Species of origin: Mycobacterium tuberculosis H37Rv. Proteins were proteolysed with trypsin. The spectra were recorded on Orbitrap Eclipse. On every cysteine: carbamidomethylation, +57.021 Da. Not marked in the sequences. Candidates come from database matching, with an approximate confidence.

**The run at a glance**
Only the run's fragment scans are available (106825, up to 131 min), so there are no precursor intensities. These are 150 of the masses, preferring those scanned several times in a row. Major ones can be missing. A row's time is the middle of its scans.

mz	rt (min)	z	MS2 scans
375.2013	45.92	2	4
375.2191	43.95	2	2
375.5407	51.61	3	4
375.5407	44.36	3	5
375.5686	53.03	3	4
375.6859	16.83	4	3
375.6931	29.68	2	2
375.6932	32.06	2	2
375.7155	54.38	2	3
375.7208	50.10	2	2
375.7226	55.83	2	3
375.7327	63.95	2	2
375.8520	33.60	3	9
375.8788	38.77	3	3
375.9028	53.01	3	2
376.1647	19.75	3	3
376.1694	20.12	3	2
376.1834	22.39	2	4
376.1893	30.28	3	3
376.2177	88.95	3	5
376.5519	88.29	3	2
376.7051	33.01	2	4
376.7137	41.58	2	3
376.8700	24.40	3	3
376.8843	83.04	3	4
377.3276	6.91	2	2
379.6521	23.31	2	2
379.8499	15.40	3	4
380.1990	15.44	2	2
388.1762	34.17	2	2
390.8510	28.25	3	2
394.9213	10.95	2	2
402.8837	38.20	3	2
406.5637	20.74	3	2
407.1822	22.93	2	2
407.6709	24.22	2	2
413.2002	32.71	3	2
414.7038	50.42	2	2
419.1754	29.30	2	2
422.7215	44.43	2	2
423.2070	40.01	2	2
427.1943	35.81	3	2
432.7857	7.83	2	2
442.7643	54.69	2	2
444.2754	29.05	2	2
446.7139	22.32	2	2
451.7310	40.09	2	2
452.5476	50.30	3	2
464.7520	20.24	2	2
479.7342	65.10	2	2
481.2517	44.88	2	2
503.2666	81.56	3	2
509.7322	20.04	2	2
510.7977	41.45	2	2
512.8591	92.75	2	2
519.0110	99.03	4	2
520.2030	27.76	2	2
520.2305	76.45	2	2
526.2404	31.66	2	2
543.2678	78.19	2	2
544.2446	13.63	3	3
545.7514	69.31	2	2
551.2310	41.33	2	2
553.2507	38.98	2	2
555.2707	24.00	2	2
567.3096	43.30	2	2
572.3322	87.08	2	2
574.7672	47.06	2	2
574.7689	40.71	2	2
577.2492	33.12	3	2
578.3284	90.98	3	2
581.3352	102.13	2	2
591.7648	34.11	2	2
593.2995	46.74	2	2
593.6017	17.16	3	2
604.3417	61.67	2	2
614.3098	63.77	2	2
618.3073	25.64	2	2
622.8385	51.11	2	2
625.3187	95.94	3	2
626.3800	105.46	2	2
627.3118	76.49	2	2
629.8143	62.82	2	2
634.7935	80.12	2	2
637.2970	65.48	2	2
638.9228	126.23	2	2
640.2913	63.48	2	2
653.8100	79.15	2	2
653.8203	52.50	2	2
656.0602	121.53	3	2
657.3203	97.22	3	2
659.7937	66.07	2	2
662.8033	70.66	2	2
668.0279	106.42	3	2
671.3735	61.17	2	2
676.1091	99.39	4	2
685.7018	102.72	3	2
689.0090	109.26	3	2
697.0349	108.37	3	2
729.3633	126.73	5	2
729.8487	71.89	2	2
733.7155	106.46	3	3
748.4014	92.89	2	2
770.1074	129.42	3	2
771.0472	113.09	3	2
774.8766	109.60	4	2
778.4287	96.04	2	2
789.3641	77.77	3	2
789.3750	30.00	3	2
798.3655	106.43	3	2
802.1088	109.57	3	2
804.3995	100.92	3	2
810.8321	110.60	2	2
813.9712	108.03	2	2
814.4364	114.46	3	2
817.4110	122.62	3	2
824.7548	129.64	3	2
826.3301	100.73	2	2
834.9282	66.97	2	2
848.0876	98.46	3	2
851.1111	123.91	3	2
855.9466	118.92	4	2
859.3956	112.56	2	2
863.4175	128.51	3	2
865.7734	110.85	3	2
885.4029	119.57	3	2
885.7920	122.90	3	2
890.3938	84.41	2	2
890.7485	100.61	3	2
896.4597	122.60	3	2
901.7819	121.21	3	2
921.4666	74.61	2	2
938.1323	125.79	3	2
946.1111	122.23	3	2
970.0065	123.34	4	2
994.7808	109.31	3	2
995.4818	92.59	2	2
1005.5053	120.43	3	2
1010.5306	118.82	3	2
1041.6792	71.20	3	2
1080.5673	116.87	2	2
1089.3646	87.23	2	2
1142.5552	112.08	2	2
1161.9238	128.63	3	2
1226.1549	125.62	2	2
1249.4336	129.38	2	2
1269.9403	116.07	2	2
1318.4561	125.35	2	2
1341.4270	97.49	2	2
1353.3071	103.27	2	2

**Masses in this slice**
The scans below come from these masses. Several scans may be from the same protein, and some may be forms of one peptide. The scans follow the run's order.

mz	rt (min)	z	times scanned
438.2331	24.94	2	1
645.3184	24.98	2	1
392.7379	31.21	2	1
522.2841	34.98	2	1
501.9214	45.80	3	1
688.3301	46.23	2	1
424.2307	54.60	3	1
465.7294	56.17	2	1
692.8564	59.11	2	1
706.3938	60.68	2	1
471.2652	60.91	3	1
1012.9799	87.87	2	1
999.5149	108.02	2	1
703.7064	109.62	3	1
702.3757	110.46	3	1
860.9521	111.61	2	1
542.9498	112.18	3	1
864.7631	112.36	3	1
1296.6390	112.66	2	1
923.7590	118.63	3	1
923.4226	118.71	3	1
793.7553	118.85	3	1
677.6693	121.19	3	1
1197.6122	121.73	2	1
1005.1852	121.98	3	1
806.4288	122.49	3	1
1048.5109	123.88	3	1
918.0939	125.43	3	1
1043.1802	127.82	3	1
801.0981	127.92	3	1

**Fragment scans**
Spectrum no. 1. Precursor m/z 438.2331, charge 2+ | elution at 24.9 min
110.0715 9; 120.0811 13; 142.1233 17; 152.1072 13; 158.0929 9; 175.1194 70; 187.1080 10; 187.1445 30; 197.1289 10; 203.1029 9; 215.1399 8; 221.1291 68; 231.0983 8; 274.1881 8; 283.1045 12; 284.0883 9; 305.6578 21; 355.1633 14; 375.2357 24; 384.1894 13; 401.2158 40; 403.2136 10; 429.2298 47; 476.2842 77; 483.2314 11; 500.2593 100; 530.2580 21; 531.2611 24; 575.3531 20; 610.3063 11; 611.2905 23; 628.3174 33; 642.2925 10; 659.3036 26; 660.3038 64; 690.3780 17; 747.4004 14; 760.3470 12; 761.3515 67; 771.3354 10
Top candidate: QGDVTTVR 99%
From: HTH-type transcriptional regulator Mce2R (mce2R, P9WMG5)
What each peak is: a2 = 158.0929; y1 = 175.1194; y2 = 274.1881; b3-H2O = 283.1045; b3-NH3 = 284.0883; y3 = 375.2357; precursor-H2O²⁺ = 429.2298; y4 = 476.2842; y5 = 575.3531; y6 = 690.3780; y7 = 747.4004

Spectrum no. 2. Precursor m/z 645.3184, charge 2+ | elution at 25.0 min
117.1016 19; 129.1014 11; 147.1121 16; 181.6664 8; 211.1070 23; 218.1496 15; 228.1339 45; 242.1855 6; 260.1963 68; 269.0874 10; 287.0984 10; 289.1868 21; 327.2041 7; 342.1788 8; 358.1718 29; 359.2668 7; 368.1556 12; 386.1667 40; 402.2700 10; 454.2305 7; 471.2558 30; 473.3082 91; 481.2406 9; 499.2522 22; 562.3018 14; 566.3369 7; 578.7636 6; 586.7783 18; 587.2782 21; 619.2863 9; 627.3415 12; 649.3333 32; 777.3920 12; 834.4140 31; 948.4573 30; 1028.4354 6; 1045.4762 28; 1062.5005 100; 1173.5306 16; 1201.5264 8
Top candidate: VQNNGQSCIAAK 99%
From: Succinate-semialdehyde dehydrogenase [NADP(+)] 1 (gabD1, P9WNX9)
What each peak is: y1-H2O = 129.1014; y1 = 147.1121; b2-NH3 = 211.1070; y2 = 218.1496; b2 = 228.1339; y3 = 289.1868; b3 = 342.1788; y4 = 402.2700; y5 = 562.3018; y11-H2O²⁺ = 586.7783; y11-H2O²⁺ iso1 = 587.2782; y6 = 649.3333; y7 = 777.3920; y8 = 834.4140; y9 = 948.4573; y10-NH3 = 1045.4762; y10 = 1062.5005; y11-NH3 = 1173.5306

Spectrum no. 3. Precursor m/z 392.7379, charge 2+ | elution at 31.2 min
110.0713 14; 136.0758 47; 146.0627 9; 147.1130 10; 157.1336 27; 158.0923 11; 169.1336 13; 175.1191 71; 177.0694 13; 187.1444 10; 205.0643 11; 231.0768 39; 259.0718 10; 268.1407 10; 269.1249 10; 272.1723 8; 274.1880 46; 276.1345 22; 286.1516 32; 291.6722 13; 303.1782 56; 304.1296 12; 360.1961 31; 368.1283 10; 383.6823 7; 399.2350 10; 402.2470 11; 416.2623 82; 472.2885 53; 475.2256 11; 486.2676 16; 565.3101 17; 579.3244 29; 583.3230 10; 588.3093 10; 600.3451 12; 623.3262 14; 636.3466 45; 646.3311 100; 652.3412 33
Top candidate: ALQPVTR 90%
From: HTH-type transcriptional regulator Mce2R (mce2R, P9WMG5)
What each peak is: a2 = 157.1336; y1-NH3 = 158.0923; y1 = 175.1191; y5-H2O²⁺ = 291.6722; y4 = 472.2885; y5-NH3 = 583.3230; y5 = 600.3451

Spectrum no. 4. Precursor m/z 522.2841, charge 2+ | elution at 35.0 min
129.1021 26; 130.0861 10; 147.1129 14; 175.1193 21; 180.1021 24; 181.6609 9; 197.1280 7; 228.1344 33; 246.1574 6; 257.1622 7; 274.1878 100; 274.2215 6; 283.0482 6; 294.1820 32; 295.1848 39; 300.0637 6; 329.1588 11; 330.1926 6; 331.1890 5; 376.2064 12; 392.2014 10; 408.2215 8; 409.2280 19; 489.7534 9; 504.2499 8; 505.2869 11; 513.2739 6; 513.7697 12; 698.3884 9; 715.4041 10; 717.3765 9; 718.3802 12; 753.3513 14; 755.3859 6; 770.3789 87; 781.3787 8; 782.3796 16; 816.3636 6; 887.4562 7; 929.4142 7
Top candidate: RGDALAADVR 99%
From: Medium/long-chain-fatty-acid--CoA ligase FadD17 (fadD1, P72007)
What each peak is: y1 = 175.1193; y2-NH3 = 257.1622; y2 = 274.1878; b3 = 329.1588; b5 = 513.2739; precursor-NH3²⁺ = 513.7697; y7-NH3 = 698.3884; y7 = 715.4041; b8-NH3 = 753.3513; b8 = 770.3789; y9 = 887.4562

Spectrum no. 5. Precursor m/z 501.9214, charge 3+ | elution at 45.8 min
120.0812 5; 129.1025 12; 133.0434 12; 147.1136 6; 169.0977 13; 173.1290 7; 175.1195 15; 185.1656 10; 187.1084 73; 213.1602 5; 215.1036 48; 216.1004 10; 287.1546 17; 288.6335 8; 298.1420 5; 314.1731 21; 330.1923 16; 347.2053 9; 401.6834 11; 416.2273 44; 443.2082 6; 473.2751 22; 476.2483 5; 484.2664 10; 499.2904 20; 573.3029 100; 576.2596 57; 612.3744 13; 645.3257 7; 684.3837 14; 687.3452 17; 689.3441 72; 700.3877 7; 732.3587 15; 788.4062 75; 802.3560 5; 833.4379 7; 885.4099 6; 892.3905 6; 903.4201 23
Top candidate: KLADAICSGDPTGAK 90%
From: HTH-type transcriptional regulator Mce2R (mce2R, P9WMG5)
What each peak is: y1-H2O = 129.1025; immonium C(cam) = 133.0434; y1 = 147.1136; y5 = 473.2751; b5 = 499.2904; b6 = 612.3744; y7 = 645.3257; y8 = 732.3587; y9 = 892.3905
Probable co-eluting peptide: DVVLCPGSR/2 at m/z 501.76, with y1 = 175.1195; b2 = 215.1036; b3 = 314.1731; y4 = 416.2273; y5 = 576.2596; y6 = 689.3441

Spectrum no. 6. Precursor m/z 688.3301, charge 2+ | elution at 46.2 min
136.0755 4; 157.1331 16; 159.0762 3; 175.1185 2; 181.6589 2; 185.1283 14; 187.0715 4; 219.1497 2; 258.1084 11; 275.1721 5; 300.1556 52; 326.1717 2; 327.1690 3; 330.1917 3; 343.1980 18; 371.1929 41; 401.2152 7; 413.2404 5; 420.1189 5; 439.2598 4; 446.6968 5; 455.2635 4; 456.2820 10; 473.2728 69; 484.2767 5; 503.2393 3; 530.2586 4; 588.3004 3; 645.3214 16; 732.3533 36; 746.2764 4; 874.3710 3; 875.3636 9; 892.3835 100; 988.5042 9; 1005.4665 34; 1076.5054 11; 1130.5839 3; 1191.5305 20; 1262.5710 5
Relative to scan 5, the neutral mass is about 128.10 Da lighter. Recurring here: that scan's y5, y7, y8 and y9. Moved by the same mass: scan 5's b5 to 371.1929 (b4 here), b6 to 484.2767 (b5 here).
Top candidate: LADAICSGDPTGAK 99%
From: HTH-type transcriptional regulator Mce2R (mce2R, P9WMG5)
What each peak is: a2 = 157.1331; TG internal = 159.0762; b2 = 185.1283; AD internal = 187.0715; ADA internal = 258.1084; y3 = 275.1721; b3 = 300.1556; PTGA internal = 327.1690; a4 = 343.1980; b4 = 371.1929; CSGD internal = 420.1189; y9²⁺ = 446.6968; y5-H2O = 455.2635; a5 = 456.2820; y5 = 473.2728; b5 = 484.2767; y10²⁺ = 503.2393; y6 = 588.3004; y7 = 645.3214; y8 = 732.3533; y9-H2O = 874.3710; y9-NH3 = 875.3636; y9 = 892.3835; y10 = 1005.4665; y11 = 1076.5054; y12 = 1191.5305; y13 = 1262.5710

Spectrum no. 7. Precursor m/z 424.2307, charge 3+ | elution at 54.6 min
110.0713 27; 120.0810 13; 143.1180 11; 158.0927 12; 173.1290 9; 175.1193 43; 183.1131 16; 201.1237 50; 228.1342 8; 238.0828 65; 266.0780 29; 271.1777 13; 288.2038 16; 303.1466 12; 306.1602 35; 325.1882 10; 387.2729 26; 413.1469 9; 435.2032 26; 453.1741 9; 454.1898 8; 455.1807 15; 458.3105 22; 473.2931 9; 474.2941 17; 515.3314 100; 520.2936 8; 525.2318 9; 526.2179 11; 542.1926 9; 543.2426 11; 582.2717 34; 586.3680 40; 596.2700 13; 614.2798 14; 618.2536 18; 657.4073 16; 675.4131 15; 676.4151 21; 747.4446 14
Top candidate: QVEDAAAAGAVIR 99%
From: Succinate-semialdehyde dehydrogenase [NADP(+)] 1 (gabD1, P9WNX9)
What each peak is: y1-NH3 = 158.0927; y1 = 175.1193; b2 = 228.1342; y2-NH3 = 271.1777; y2 = 288.2038; y3 = 387.2729; b4-H2O = 454.1898; b4-NH3 = 455.1807; y4 = 458.3105; y5 = 515.3314; b5-H2O = 525.2318; b5-NH3 = 526.2179; b5 = 543.2426; y6 = 586.3680; b6-H2O = 596.2700; b6 = 614.2798; y7 = 657.4073

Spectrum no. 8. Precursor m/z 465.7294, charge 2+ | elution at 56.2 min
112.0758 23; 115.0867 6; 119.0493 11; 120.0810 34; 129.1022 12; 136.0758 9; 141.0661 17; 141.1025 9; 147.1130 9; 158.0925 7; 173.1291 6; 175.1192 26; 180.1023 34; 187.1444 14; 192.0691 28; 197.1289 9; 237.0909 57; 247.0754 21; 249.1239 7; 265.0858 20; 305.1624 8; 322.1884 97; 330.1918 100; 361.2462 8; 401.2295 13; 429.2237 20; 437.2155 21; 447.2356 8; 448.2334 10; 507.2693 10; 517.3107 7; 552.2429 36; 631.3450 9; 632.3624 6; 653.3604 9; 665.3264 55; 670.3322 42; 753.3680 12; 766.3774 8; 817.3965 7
Top candidate: LM[Oxidation]YNAFR 75%
From: HTH-type transcriptional regulator Mce2R (mce2R, P9WMG5), if the peptide is right
What each peak is: immonium F = 120.0810; immonium Y = 136.0758; y1-NH3 = 158.0925; y1 = 175.1192; b2-CH4SO = 197.1289; y2-NH3 = 305.1624; y2 = 322.1884; y4 = 507.2693; y5 = 670.3322; y6-CH4SO = 753.3680

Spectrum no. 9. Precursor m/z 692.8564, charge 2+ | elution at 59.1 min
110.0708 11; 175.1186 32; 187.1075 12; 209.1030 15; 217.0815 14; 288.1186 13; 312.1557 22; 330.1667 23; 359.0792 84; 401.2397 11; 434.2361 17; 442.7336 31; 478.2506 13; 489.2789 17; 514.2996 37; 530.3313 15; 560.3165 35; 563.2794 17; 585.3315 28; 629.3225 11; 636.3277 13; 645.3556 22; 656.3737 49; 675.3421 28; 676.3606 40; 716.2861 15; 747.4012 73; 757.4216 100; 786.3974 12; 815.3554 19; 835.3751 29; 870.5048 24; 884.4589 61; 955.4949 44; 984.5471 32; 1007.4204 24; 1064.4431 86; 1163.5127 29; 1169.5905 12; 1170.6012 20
Top candidate: VDGENLTAAPIER 99%
From: Medium/long-chain-fatty-acid--CoA ligase FadD17 (fadD1, P72007)
What each peak is: y1 = 175.1186; a2 = 187.1075; y4 = 514.2996; y5 = 585.3315; y6 = 656.3737; y7 = 757.4216; y8 = 870.5048; y9 = 984.5471; y11 = 1170.6012
Probable co-eluting peptide: TDAAADGGGVVVGGDCDASNLR/3 at m/z 692.98, with b2 = 217.0815; b3 = 288.1186; y4 = 489.2789; y5 = 560.3165; y6 = 675.3421; b9 = 716.2861; b10 = 815.3554; y7 = 835.3751; y9 = 1007.4204; y10 = 1064.4431; y11 = 1163.5127

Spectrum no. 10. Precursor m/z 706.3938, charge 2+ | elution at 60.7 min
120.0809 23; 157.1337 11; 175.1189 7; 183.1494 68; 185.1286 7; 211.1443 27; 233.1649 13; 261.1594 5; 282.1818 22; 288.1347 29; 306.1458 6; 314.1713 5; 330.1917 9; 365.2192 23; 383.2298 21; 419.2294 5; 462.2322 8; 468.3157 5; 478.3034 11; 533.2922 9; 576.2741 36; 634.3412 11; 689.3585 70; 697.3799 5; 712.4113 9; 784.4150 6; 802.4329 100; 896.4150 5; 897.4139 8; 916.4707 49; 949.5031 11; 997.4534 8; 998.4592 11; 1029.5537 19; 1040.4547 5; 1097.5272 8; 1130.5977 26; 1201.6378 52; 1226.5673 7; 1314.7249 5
Top candidate: PIATINPATGETVK 99%
From: Succinate-semialdehyde dehydrogenase [NADP(+)] 1 (gabD1, P9WNX9)
What each peak is: IA-CO internal = 157.1337; a2 = 183.1494; IA internal = 185.1286; b2 = 211.1443; b3 = 282.1818; b4-H2O = 365.2192; b4 = 383.2298; b5-H2O = 478.3034; y5 = 533.2922; y6 = 634.3412; precursor-H2O²⁺ = 697.3799; y8-H2O = 784.4150; y8 = 802.4329; y9 = 916.4707; y10 = 1029.5537; y11 = 1130.5977; y12 = 1201.6378; y13 = 1314.7249

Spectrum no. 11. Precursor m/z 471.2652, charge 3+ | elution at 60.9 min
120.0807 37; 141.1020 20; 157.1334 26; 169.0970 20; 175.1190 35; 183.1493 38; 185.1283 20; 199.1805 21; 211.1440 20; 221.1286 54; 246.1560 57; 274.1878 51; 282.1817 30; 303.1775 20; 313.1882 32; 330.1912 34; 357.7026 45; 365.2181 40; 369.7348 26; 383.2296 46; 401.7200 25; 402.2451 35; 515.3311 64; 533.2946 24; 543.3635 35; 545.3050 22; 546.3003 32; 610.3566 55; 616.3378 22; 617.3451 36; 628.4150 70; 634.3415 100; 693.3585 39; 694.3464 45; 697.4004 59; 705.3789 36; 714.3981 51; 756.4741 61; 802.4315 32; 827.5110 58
The same neutral mass as scan 10, at another charge and at about the same time. The peaks in common include scan 10's b2, b3, b4, y5, y6 and y8.
Top candidate: PIATINPATGETVK 99%
From: Succinate-semialdehyde dehydrogenase [NADP(+)] 1 (gabD1, P9WNX9)
What each peak is: a2 = 183.1493; b2 = 211.1440; b3 = 282.1817; b4-H2O = 365.2181; b4 = 383.2296; y8²⁺ = 401.7200; y5 = 533.2946; b6 = 610.3566; y6 = 634.3415; y7 = 705.3789; y8 = 802.4315
Probable co-eluting peptide: IAQLLVQR/2 at m/z 470.80, with y1 = 175.1190; b2 = 185.1283; y2 = 303.1775; b3 = 313.1882; y3 = 402.2451; y4 = 515.3311; y5 = 628.4150; y6 = 756.4741; y7 = 827.5110

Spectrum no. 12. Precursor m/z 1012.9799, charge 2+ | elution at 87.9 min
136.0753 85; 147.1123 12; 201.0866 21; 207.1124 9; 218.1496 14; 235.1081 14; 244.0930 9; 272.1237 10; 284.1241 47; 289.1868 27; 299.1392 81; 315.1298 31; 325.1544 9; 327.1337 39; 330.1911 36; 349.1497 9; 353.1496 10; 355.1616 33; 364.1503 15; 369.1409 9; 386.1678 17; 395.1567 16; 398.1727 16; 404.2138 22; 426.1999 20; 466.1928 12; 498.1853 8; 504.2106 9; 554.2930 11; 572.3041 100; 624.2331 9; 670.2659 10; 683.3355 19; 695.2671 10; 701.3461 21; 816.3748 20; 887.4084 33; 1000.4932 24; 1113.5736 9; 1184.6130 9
Top candidate: YYAENAEALLADEPADAAK 99%
From: Succinate-semialdehyde dehydrogenase [NADP(+)] 1 (gabD1, P9WNX9)
What each peak is: immonium Y = 136.0753; y1 = 147.1123; AE internal = 201.0866; YA-CO internal = 207.1124; y2 = 218.1496; YA internal = 235.1081; EN internal = 244.0930; AEA internal = 272.1237; PAD internal = 284.1241; y3 = 289.1868; a2 = 299.1392; AEN internal = 315.1298; b2 = 327.1337; PADA internal = 355.1616; YAE internal = 364.1503; AENA internal = 386.1678; b3 = 398.1727; y4 = 404.2138; PADAA internal = 426.1999; y6-H2O = 554.2930; y6 = 572.3041; b5-NH3 = 624.2331; y7-H2O = 683.3355; b6-NH3 = 695.2671; y7 = 701.3461; y8 = 816.3748; y9 = 887.4084; y10 = 1000.4932; y11 = 1113.5736; y12 = 1184.6130

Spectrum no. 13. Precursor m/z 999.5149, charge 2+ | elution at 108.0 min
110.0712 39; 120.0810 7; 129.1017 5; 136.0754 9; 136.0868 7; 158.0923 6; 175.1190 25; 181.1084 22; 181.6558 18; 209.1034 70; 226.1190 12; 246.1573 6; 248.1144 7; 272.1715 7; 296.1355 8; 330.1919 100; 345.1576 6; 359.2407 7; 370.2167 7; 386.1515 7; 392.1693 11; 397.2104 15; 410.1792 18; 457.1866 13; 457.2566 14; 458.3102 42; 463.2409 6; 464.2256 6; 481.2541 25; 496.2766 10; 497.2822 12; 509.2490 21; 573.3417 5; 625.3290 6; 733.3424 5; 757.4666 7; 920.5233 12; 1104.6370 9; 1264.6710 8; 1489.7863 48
Top candidate: HASNVPQCALYLADVIAR 99%
From: Succinate-semialdehyde dehydrogenase [NADP(+)] 1 (gabD1, P9WNX9)
What each peak is: immonium H = 110.0712; immonium Y = 136.0754; y1-NH3 = 158.0923; y1 = 175.1190; a2 = 181.1084; b2 = 209.1034; PQ internal = 226.1190; y2 = 246.1573; b3 = 296.1355; CAL internal = 345.1576; y3 = 359.2407; PQC internal = 386.1515; b4-H2O = 392.1693; b4 = 410.1792; PQCA internal = 457.1866; y4 = 458.3102; a5 = 481.2541; b5 = 509.2490; y5 = 573.3417; y7 = 757.4666; y8 = 920.5233; y10 = 1104.6370; y11 = 1264.6710; y13 = 1489.7863

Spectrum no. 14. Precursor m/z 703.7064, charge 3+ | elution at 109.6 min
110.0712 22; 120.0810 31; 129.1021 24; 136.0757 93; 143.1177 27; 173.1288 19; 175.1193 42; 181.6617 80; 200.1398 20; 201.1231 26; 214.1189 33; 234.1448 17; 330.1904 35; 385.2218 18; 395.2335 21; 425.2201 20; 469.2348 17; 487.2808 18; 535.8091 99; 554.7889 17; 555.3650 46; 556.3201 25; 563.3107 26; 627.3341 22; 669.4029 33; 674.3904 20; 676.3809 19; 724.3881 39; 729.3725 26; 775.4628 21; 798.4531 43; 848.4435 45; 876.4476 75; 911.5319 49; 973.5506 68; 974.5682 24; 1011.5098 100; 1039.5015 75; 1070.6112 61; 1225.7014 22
Top candidate: LDRPGW[Trp->Kynurenin]FYPPTVITDISK 85%
From: Succinate-semialdehyde dehydrogenase [NADP(+)] 1 (gabD1, P9WNX9)
What each peak is: immonium F = 120.0810; y1-H2O = 129.1021; immonium Y = 136.0757; a2 = 201.1231; y2 = 234.1448; y6-NH3²⁺ = 330.1904; b3 = 385.2218; y9²⁺ = 487.2808; y10²⁺ = 535.8091; y5 = 563.3107; PTVITD internal = 627.3341; y6 = 676.3809; b6 = 729.3725; y7 = 775.4628; a7 = 848.4435; b7 = 876.4476; y9 = 973.5506; a8 = 1011.5098; b8 = 1039.5015; y10 = 1070.6112

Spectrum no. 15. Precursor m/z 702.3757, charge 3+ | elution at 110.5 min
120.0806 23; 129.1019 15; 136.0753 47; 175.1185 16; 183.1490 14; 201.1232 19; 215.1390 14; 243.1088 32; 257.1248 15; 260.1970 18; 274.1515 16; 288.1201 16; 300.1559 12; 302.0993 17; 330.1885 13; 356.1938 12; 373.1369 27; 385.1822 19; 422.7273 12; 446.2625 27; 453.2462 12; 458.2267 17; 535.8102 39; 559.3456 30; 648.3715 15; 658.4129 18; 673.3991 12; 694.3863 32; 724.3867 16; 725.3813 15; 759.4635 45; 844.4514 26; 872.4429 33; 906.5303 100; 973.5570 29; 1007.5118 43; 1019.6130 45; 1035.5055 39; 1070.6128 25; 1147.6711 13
Against scan 14, this peptide measures about 3.99 Da lighter. Recurring here: scan 14's y9, y10 and y10²⁺. Shifted by that mass: that scan's b6 to 725.3813, b7 to 872.4429, b8 to 1035.5055.
Top candidate: LDRPGWFYPPTVITDISK 60%
From: Succinate-semialdehyde dehydrogenase [NADP(+)] 1 (gabD1, P9WNX9), if the peptide is right
What each peak is: immonium F = 120.0806; y1-H2O = 129.1019; immonium Y = 136.0753; a2 = 201.1232; y6-NH3²⁺ = 330.1885; y10²⁺ = 535.8102; b6 = 725.3813; a7 = 844.4514; b7 = 872.4429; y9 = 973.5570; a8 = 1007.5118; b8 = 1035.5055; y10 = 1070.6128
Probable co-eluting peptide: AANQLFTVLGELK/2 at m/z 702.40, with b3 = 257.1248; y2 = 260.1970; b4 = 385.1822; y4 = 446.2625; y5 = 559.3456; y6 = 658.4129; y7 = 759.4635; y8 = 906.5303; y9 = 1019.6130; y10 = 1147.6711

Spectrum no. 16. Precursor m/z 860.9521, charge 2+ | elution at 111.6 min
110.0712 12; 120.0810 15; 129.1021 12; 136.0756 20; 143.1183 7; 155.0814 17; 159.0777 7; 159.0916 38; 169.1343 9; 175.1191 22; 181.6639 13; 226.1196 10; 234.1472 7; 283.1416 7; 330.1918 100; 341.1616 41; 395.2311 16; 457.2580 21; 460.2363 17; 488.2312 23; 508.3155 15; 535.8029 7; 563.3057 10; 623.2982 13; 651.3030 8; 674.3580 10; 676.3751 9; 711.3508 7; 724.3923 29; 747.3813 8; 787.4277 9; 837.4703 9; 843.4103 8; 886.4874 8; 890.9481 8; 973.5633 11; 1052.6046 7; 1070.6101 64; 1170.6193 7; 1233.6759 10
Against scan 14, this peptide measures about 388.21 Da lighter. Shared peaks include scan 14's y2, y5, y6, y9, y10 and y10²⁺. Shifted by that mass: scan 14's b6 to 341.1616 (b3 here), b7 to 488.2312 (b4 here), b8 to 651.3030 (b5 here).
Top candidate: PGWFYPPTVITDISK 99%
From: Succinate-semialdehyde dehydrogenase [NADP(+)] 1 (gabD1, P9WNX9)
What each peak is: immonium F = 120.0810; y1-H2O = 129.1021; immonium Y = 136.0756; b2 = 155.0814; immonium W = 159.0916; y2 = 234.1472; b3 = 341.1616; PPTV internal = 395.2311; a4 = 460.2363; b4 = 488.2312; PPTVI internal = 508.3155; y10²⁺ = 535.8029; y5 = 563.3057; a5 = 623.2982; b5 = 651.3030; y6 = 676.3751; y9 = 973.5633; y10-H2O = 1052.6046; y10 = 1070.6101; y11 = 1233.6759

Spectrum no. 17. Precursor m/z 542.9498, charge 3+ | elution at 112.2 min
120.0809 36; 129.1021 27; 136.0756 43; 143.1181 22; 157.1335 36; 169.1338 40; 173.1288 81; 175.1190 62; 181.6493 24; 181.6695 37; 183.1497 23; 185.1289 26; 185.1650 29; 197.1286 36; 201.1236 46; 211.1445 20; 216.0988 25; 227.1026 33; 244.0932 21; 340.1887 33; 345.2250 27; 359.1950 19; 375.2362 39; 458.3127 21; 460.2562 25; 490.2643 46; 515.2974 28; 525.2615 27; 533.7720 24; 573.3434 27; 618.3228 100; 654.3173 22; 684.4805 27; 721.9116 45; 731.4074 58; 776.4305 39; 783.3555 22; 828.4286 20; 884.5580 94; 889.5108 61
Top candidate: NEPELAELLQDSLR 99%
From: HTH-type transcriptional regulator Mce2R (mce2R, P9WMG5)
What each peak is: y1 = 175.1190; a2 = 216.0988; b2 = 244.0932; PEL internal = 340.1887; y3 = 375.2362; y4 = 490.2643; y5 = 618.3228; b6 = 654.3173; y6 = 731.4074; b7 = 783.3555

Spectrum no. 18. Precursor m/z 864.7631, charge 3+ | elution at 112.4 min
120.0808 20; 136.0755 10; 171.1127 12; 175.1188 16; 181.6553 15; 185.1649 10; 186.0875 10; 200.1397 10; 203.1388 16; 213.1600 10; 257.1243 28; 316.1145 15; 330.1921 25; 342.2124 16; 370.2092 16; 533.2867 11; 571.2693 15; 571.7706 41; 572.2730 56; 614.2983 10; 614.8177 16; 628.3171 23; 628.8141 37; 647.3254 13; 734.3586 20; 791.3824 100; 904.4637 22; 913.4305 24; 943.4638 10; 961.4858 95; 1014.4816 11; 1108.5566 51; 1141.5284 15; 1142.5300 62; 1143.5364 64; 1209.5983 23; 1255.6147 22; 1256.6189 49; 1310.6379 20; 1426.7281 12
Top candidate: AANIDEAVEIANATTFGLGSNAWTR 99%
From: Succinate-semialdehyde dehydrogenase [NADP(+)] 1 (gabD1, P9WNX9)
What each peak is: immonium F = 120.0808; AV internal = 171.1127; y1 = 175.1188; AN internal = 186.0875; b3 = 257.1243; DEA internal = 316.1145; a4 = 342.2124; b4 = 370.2092; y4 = 533.2867; y5 = 647.3254; y6 = 734.3586; y7 = 791.3824; y8 = 904.4637; b9 = 913.4305; y9 = 961.4858; y10 = 1108.5566; y11 = 1209.5983; y12 = 1310.6379

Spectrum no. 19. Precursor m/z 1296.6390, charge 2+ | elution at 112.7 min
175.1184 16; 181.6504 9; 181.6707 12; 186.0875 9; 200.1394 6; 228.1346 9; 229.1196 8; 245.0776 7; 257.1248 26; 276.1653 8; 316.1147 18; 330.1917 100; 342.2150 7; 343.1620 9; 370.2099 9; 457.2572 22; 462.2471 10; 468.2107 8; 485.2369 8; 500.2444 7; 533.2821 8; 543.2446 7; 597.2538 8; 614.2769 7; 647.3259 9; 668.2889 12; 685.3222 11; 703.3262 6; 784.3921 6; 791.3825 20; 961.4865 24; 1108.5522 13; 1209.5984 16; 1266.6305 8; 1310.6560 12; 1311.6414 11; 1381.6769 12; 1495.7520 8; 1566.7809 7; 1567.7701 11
The same neutral mass as scan 18, at another charge and at about the same time. Shared peaks include that scan's y1, y4, y5, y7, y9, y10, y11 and y12.
Top candidate: AANIDEAVEIANATTFGLGSNAWTR 99%
From: Succinate-semialdehyde dehydrogenase [NADP(+)] 1 (gabD1, P9WNX9)
What each peak is: y1 = 175.1184; AN internal = 186.0875; NI-CO internal = 200.1394; NI internal = 228.1346; ID internal = 229.1196; DE internal = 245.0776; b3 = 257.1248; y2 = 276.1653; DEA internal = 316.1147; a4 = 342.2150; NID internal = 343.1620; b4 = 370.2099; y3 = 462.2471; b5-NH3 = 468.2107; b5 = 485.2369; y4 = 533.2821; b6-NH3 = 597.2538; b6 = 614.2769; y5 = 647.3259; b7-NH3 = 668.2889; b7 = 685.3222; b8 = 784.3921; y7 = 791.3825; y9 = 961.4865; y10 = 1108.5522; y11 = 1209.5984; y12 = 1310.6560; y13 = 1381.6769; y14 = 1495.7520; y15 = 1566.7809

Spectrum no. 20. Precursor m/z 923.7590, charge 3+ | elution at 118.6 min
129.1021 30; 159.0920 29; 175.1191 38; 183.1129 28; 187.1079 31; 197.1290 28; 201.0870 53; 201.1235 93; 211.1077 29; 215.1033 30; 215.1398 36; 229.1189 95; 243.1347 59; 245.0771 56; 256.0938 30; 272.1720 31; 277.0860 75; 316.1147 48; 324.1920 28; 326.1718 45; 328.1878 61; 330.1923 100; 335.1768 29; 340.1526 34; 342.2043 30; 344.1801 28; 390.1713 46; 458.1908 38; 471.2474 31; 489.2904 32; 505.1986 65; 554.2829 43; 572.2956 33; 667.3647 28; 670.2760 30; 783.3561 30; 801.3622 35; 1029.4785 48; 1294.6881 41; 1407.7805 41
Top candidate: none found

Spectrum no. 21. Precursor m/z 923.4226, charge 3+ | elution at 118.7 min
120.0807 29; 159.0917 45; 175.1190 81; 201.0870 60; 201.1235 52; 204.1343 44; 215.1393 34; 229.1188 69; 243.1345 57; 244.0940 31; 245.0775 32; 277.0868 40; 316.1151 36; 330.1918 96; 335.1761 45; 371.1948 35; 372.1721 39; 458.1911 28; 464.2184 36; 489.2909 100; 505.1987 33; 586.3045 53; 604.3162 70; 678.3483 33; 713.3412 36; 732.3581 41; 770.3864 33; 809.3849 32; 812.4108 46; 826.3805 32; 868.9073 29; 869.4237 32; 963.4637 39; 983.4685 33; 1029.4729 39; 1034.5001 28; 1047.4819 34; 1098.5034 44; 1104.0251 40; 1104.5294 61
Top candidate: WANATADLLEAEADQAAAM[Oxidation]MTLEMGK 85% / WANATADLLEAEADQAAAMM[Oxidation]TLEMGK 5%
From: Succinate-semialdehyde dehydrogenase [NADP(+)] 1 (gabD1, P9WNX9)
What each peak is, assuming the first: immonium W = 159.0917; y2 = 204.1343; EAD internal = 316.1151; y3 = 335.1761; b3 = 372.1721; y4 = 464.2184; y6 = 678.3483; y7 = 809.3849; b8-NH3 = 826.3805; y9-CH4SO = 963.4637; y10-CH4SO = 1034.5001; y10 = 1098.5034

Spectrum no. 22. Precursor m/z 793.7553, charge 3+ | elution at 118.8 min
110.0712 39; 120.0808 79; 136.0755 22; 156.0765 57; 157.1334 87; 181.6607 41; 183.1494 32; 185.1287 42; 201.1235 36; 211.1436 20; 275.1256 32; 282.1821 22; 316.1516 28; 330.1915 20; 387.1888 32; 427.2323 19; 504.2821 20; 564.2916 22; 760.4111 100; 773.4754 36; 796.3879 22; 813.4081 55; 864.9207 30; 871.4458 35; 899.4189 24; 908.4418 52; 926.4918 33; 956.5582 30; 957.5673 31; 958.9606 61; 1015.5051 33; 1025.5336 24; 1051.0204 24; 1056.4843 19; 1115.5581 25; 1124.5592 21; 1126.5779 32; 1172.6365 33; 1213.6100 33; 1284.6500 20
Top candidate: VAVYAVPDEYVGDQVMAALVLR at M+1 55%
From: Medium/long-chain-fatty-acid--CoA ligase FadD17 (fadD1, P72007), if the peptide is right
What each peak is: immonium Y = 136.0755; b5 = 504.2821; y7 = 773.4754; y11 = 1172.6365

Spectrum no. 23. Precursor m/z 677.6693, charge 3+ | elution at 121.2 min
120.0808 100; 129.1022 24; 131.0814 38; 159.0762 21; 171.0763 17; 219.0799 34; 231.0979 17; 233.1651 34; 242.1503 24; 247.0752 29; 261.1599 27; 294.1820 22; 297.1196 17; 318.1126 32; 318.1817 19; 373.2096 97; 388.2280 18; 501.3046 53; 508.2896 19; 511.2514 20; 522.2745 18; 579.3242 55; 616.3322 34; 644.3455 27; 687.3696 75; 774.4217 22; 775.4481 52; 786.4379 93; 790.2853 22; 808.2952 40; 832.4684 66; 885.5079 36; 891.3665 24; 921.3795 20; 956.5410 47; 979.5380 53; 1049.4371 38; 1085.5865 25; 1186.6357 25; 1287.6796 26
Top candidate: DMALYTEEVFGPVASVFR 90%
From: Succinate-semialdehyde dehydrogenase [NADP(+)] 1 (gabD1, P9WNX9)
What each peak is: immonium F = 120.0808; a2 = 219.0799; b2 = 247.0752; b3 = 318.1126; y7²⁺ = 388.2280; y4 = 508.2896; y5 = 579.3242; y7 = 775.4481; y8 = 832.4684; y9 = 979.5380

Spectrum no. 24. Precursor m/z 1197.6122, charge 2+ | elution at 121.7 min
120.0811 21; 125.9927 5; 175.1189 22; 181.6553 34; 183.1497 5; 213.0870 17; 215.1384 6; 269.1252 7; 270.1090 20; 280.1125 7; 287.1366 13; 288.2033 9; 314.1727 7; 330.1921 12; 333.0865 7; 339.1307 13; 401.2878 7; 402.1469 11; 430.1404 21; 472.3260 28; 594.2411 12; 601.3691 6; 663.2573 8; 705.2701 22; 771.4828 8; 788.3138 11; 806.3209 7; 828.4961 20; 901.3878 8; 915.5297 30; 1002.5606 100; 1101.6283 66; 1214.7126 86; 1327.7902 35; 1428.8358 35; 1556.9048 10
Top candidate: GGFPDGCFQTLLVSSGAVEAILR 99%
From: Succinate-semialdehyde dehydrogenase [NADP(+)] 1 (gabD1, P9WNX9)
What each peak is: immonium F = 120.0811; y1 = 175.1189; PD internal = 213.0870; TL internal = 215.1384; PDG internal = 270.1090; y2 = 288.2033; EAI internal = 314.1727; DGC internal = 333.0865; y3 = 401.2878; PDGC internal = 430.1404; y4 = 472.3260; y5 = 601.3691; PDGCFQ internal = 705.2701; y8 = 828.4961; y9 = 915.5297; y10 = 1002.5606; y11 = 1101.6283; y12 = 1214.7126; y13 = 1327.7902; y14 = 1428.8358; y15 = 1556.9048

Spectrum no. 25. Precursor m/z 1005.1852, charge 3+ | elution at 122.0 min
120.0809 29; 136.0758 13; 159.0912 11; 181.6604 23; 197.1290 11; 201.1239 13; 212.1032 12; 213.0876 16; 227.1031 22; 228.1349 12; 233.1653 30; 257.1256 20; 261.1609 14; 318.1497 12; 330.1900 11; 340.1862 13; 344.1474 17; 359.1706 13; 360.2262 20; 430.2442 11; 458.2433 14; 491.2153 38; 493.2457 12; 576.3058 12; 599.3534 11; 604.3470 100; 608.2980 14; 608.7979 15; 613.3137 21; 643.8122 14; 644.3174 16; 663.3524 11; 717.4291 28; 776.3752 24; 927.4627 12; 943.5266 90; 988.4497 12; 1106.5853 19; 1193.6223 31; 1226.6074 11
Top candidate: FIDDIVAGQVFINGMTVSYPELPFGGVK 90%
From: Succinate-semialdehyde dehydrogenase [NADP(+)] 1 (gabD1, P9WNX9)
What each peak is: immonium F = 120.0809; immonium Y = 136.0758; TV internal = 201.1239; PE internal = 227.1031; QV internal = 228.1349; a2 = 233.1653; AGQ internal = 257.1256; b2 = 261.1609; PEL internal = 340.1862; IDD internal = 344.1474; PFGG internal = 359.1706; y4 = 360.2262; PFGGV internal = 458.2433; b4 = 491.2153; y6 = 604.3470; y7 = 717.4291; y9 = 943.5266; y10 = 1106.5853; y11 = 1193.6223
Probable co-eluting peptide: FGATHVYPDINAALM[Oxidation]GIAEVTYGLM[Oxidation]AQK/3 at m/z 1005.17, with y4 = 493.2457; b6 = 613.3137; y6 = 663.3524; b7 = 776.3752; y8 = 927.4627; b9 = 988.4497; y11 = 1226.6074

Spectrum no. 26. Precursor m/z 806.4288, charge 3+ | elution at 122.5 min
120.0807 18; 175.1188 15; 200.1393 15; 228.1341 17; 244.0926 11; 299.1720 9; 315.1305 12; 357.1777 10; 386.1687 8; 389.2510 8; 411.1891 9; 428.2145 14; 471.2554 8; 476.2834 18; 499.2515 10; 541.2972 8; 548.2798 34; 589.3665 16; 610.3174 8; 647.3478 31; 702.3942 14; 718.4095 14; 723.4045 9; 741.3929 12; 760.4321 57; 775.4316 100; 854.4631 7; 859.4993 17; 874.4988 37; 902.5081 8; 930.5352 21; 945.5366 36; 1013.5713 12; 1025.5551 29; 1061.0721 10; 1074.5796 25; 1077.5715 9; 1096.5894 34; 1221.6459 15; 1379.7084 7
Top candidate: AAQDLLELANTSLM[Oxidation]AVLVSQASR 90%
From: HTH-type transcriptional regulator Mce2R (mce2R, P9WMG5)
What each peak is: y1 = 175.1188; LAN internal = 299.1720; AQD internal = 315.1305; b4 = 386.1687; a5 = 471.2554; b5 = 499.2515; y5 = 548.2798; y6 = 647.3478; y7 = 760.4321; b8 = 854.4631; y8 = 859.4993; y9 = 930.5352; y10-CH4SO = 1013.5713; y10 = 1077.5715
Probable co-eluting peptide: LNEALTVVEAGTFEAVGEISTLR/3 at m/z 807.10, with b2 = 228.1341; b3 = 357.1777; y3 = 389.2510; b4 = 428.2145; y4 = 476.2834; b5 = 541.2972; y5 = 589.3665; y6 = 718.4095; y7 = 775.4316; y8 = 874.4988; y9 = 945.5366; y10 = 1074.5796; y11 = 1221.6459

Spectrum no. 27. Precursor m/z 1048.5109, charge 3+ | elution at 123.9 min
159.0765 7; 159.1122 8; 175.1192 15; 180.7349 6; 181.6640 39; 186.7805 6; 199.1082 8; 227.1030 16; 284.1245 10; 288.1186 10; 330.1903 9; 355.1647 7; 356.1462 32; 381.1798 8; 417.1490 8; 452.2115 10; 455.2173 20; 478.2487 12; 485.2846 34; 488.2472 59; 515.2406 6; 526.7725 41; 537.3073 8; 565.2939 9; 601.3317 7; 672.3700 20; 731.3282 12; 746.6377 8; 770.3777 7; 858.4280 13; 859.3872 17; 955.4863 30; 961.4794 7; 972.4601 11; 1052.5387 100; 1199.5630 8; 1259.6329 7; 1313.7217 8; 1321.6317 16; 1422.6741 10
Top candidate: SVPEEVFEQIATDVLTGEM[Oxidation]PPGEALPSER 90%
From: HTH-type transcriptional regulator Mce2R (mce2R, P9WMG5)
What each peak is: TG internal = 159.0765; a2 = 159.1122; y1 = 175.1192; PE-CO internal = 199.1082; PE internal = 227.1030; PGE internal = 284.1245; ATD internal = 288.1186; PGEA internal = 355.1647; PEE internal = 356.1462; PPGE internal = 381.1798; PPGEA internal = 452.2115; VPEE internal = 455.2173; y9²⁺ = 478.2487; y4 = 488.2472; y10²⁺ = 526.7725; y5 = 601.3317; y6 = 672.3700; PEEVFE internal = 731.3282; b7-H2O = 770.3777; y8 = 858.4280; y9 = 955.4863; y10 = 1052.5387; y13-CH4SO = 1321.6317

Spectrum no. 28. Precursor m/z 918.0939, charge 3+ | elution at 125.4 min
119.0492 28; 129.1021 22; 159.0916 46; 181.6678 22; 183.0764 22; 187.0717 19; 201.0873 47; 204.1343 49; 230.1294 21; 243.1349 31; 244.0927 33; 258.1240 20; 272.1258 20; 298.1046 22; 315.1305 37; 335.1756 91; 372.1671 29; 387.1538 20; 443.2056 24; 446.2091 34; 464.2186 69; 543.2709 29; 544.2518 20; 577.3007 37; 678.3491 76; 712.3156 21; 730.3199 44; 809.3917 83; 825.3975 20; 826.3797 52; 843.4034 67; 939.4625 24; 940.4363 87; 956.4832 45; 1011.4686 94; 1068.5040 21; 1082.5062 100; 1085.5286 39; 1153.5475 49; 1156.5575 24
Relative to scan 21, the neutral mass is about 15.99 Da lighter. Recurring here: scan 21's b3, y2, y3, y4, y6 and y7. Shifted by that mass: that scan's y10 to 1082.5062.
Top candidate: WANATADLLEAEADQAAAMMTLEMGK 98%
From: Succinate-semialdehyde dehydrogenase [NADP(+)] 1 (gabD1, P9WNX9)
What each peak is: y1-H2O = 129.1021; immonium W = 159.0916; EA-H2O internal = 183.0764; AD internal = 187.0717; EA internal = 201.0873; y2 = 204.1343; a2 = 230.1294; LE internal = 243.1349; DQ internal = 244.0927; b2 = 258.1240; AEA internal = 272.1258; ADQ internal = 315.1305; y3 = 335.1756; b3 = 372.1671; AEAD internal = 387.1538; b4 = 443.2056; y4-H2O = 446.2091; y4 = 464.2186; b5 = 544.2518; y5 = 577.3007; y6 = 678.3491; b7 = 730.3199; y7 = 809.3917; b8-H2O = 825.3975; b8-NH3 = 826.3797; b8 = 843.4034; b9-NH3 = 939.4625; y8 = 940.4363; b9 = 956.4832; y9 = 1011.4686; b10-NH3 = 1068.5040; y10 = 1082.5062; b10 = 1085.5286; y11 = 1153.5475; b11 = 1156.5575

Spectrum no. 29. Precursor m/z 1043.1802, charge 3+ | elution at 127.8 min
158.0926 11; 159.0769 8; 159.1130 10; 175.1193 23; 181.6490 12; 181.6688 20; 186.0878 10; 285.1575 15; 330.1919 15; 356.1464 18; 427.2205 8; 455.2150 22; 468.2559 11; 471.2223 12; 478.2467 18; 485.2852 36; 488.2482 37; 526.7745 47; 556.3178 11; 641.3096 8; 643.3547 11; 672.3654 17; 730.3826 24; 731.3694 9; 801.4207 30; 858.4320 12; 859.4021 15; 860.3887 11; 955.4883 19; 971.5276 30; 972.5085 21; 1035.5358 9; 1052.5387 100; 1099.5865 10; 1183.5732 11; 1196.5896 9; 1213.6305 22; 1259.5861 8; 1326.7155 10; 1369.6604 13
Against scan 27, this peptide measures about 15.99 Da lighter. Shared peaks include that scan's y1, y4, y6, y8, y9, y9²⁺, y10 and y10²⁺.
Top candidate: SVPEEVFEQIATDVLTGEMPPGEALPSER 90%
From: HTH-type transcriptional regulator Mce2R (mce2R, P9WMG5)
What each peak is: y1-NH3 = 158.0926; TG internal = 159.0769; a2 = 159.1130; y1 = 175.1193; PEE internal = 356.1464; LPSE internal = 427.2205; VPEE internal = 455.2150; y4-NH3 = 471.2223; y9²⁺ = 478.2467; y4 = 488.2482; y10²⁺ = 526.7745; b6 = 641.3096; y6 = 672.3654; y7 = 801.4207; y8 = 858.4320; y9 = 955.4883; y10 = 1052.5387; y11 = 1183.5732; y13 = 1369.6604

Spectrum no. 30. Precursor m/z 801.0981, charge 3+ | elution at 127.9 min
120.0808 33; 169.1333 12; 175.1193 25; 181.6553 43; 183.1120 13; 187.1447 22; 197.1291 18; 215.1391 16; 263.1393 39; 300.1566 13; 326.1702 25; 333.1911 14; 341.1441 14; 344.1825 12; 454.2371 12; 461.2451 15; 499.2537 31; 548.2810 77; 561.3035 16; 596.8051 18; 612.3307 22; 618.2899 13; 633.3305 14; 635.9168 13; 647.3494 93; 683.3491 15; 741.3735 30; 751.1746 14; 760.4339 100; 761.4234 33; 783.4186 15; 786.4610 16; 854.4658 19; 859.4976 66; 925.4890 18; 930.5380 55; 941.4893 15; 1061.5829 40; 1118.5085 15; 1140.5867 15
Relative to scan 26, the neutral mass is about 15.99 Da lighter. The peaks in common include scan 26's b5, b8, y1, y5, y6, y7, y8 and y9. Moved by the same mass: scan 26's y10 to 1061.5829.
Top candidate: AAQDLLELANTSLMAVLVSQASR 99%
From: HTH-type transcriptional regulator Mce2R (mce2R, P9WMG5)
What each peak is: y1 = 175.1193; y3 = 333.1911; y4 = 461.2451; b5 = 499.2537; y5 = 548.2810; b6 = 612.3307; y6 = 647.3494; b7 = 741.3735; y7 = 760.4339; b8 = 854.4658; y8 = 859.4976; b9 = 925.4890; y9 = 930.5380; y10 = 1061.5829; b11 = 1140.5867

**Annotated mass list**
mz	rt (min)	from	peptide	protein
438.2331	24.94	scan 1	QGDVTTVR	mce2R
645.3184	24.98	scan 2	VQNNGQSCIAAK	gabD1
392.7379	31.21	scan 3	ALQPVTR	mce2R
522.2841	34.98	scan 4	RGDALAADVR	fadD1
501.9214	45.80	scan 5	KLADAICSGDPTGAK	mce2R
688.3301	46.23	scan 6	LADAICSGDPTGAK	mce2R
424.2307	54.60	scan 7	QVEDAAAAGAVIR	gabD1
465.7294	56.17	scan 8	LM[Oxidation]YNAFR (uncertain)	mce2R, if the peptide is right
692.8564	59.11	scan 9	VDGENLTAAPIER	fadD1
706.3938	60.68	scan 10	PIATINPATGETVK	gabD1
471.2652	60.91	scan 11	PIATINPATGETVK	gabD1
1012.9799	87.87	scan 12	YYAENAEALLADEPADAAK	gabD1
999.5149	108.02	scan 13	HASNVPQCALYLADVIAR	gabD1
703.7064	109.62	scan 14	LDRPGW[Trp->Kynurenin]FYPPTVITDISK	gabD1
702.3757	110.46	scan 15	LDRPGWFYPPTVITDISK (uncertain)	gabD1, if the peptide is right
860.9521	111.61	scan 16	PGWFYPPTVITDISK	gabD1
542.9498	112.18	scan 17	NEPELAELLQDSLR	mce2R
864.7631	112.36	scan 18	AANIDEAVEIANATTFGLGSNAWTR	gabD1
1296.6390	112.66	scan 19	AANIDEAVEIANATTFGLGSNAWTR	gabD1
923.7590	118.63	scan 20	not assigned	-
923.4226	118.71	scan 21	WANATADLLEAEADQAAAM[Oxidation]MTLEMGK (site uncertain)	gabD1
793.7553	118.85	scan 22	VAVYAVPDEYVGDQVMAALVLR at M+1 (uncertain)	fadD1, if the peptide is right
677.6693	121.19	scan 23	DMALYTEEVFGPVASVFR	gabD1
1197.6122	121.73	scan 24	GGFPDGCFQTLLVSSGAVEAILR	gabD1
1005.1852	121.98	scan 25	FIDDIVAGQVFINGMTVSYPELPFGGVK	gabD1
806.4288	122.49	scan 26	AAQDLLELANTSLM[Oxidation]AVLVSQASR	mce2R
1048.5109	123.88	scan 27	SVPEEVFEQIATDVLTGEM[Oxidation]PPGEALPSER	mce2R
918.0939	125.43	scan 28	WANATADLLEAEADQAAAMMTLEMGK	gabD1
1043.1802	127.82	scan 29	SVPEEVFEQIATDVLTGEMPPGEALPSER	mce2R
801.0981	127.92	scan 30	AAQDLLELANTSLMAVLVSQASR	mce2R

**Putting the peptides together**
- Scans 1, 3, 5, 6, 17, 26, 27, 29 and 30: 7 peptides of HTH-type transcriptional regulator Mce2R (mce2R, P9WMG5). These scans cover residues 2-8, 10-38, 68-75, 123-136, 201-215 and 217-239 of its 240 residues. Scan 8 may belong here too.
- Scans 2, 7, 10, 11, 12, 13, 14, 16, 18, 19, 21, 23, 24, 25 and 28: 12 peptides of Succinate-semialdehyde dehydrogenase [NADP(+)] 1 (gabD1, P9WNX9). These scans cover residues 2-15, 50-75, 93-111, 158-198, 258-269, 319-331, 337-397 and 405-432 of its 457 residues. Scan 15 may belong here too.
- Scans 4 and 9: 2 peptides of Medium/long-chain-fatty-acid--CoA ligase FadD17 (fadD1, P72007). These scans cover residues 87-96 and 407-419 of its 532 residues. Scan 22 may belong here too.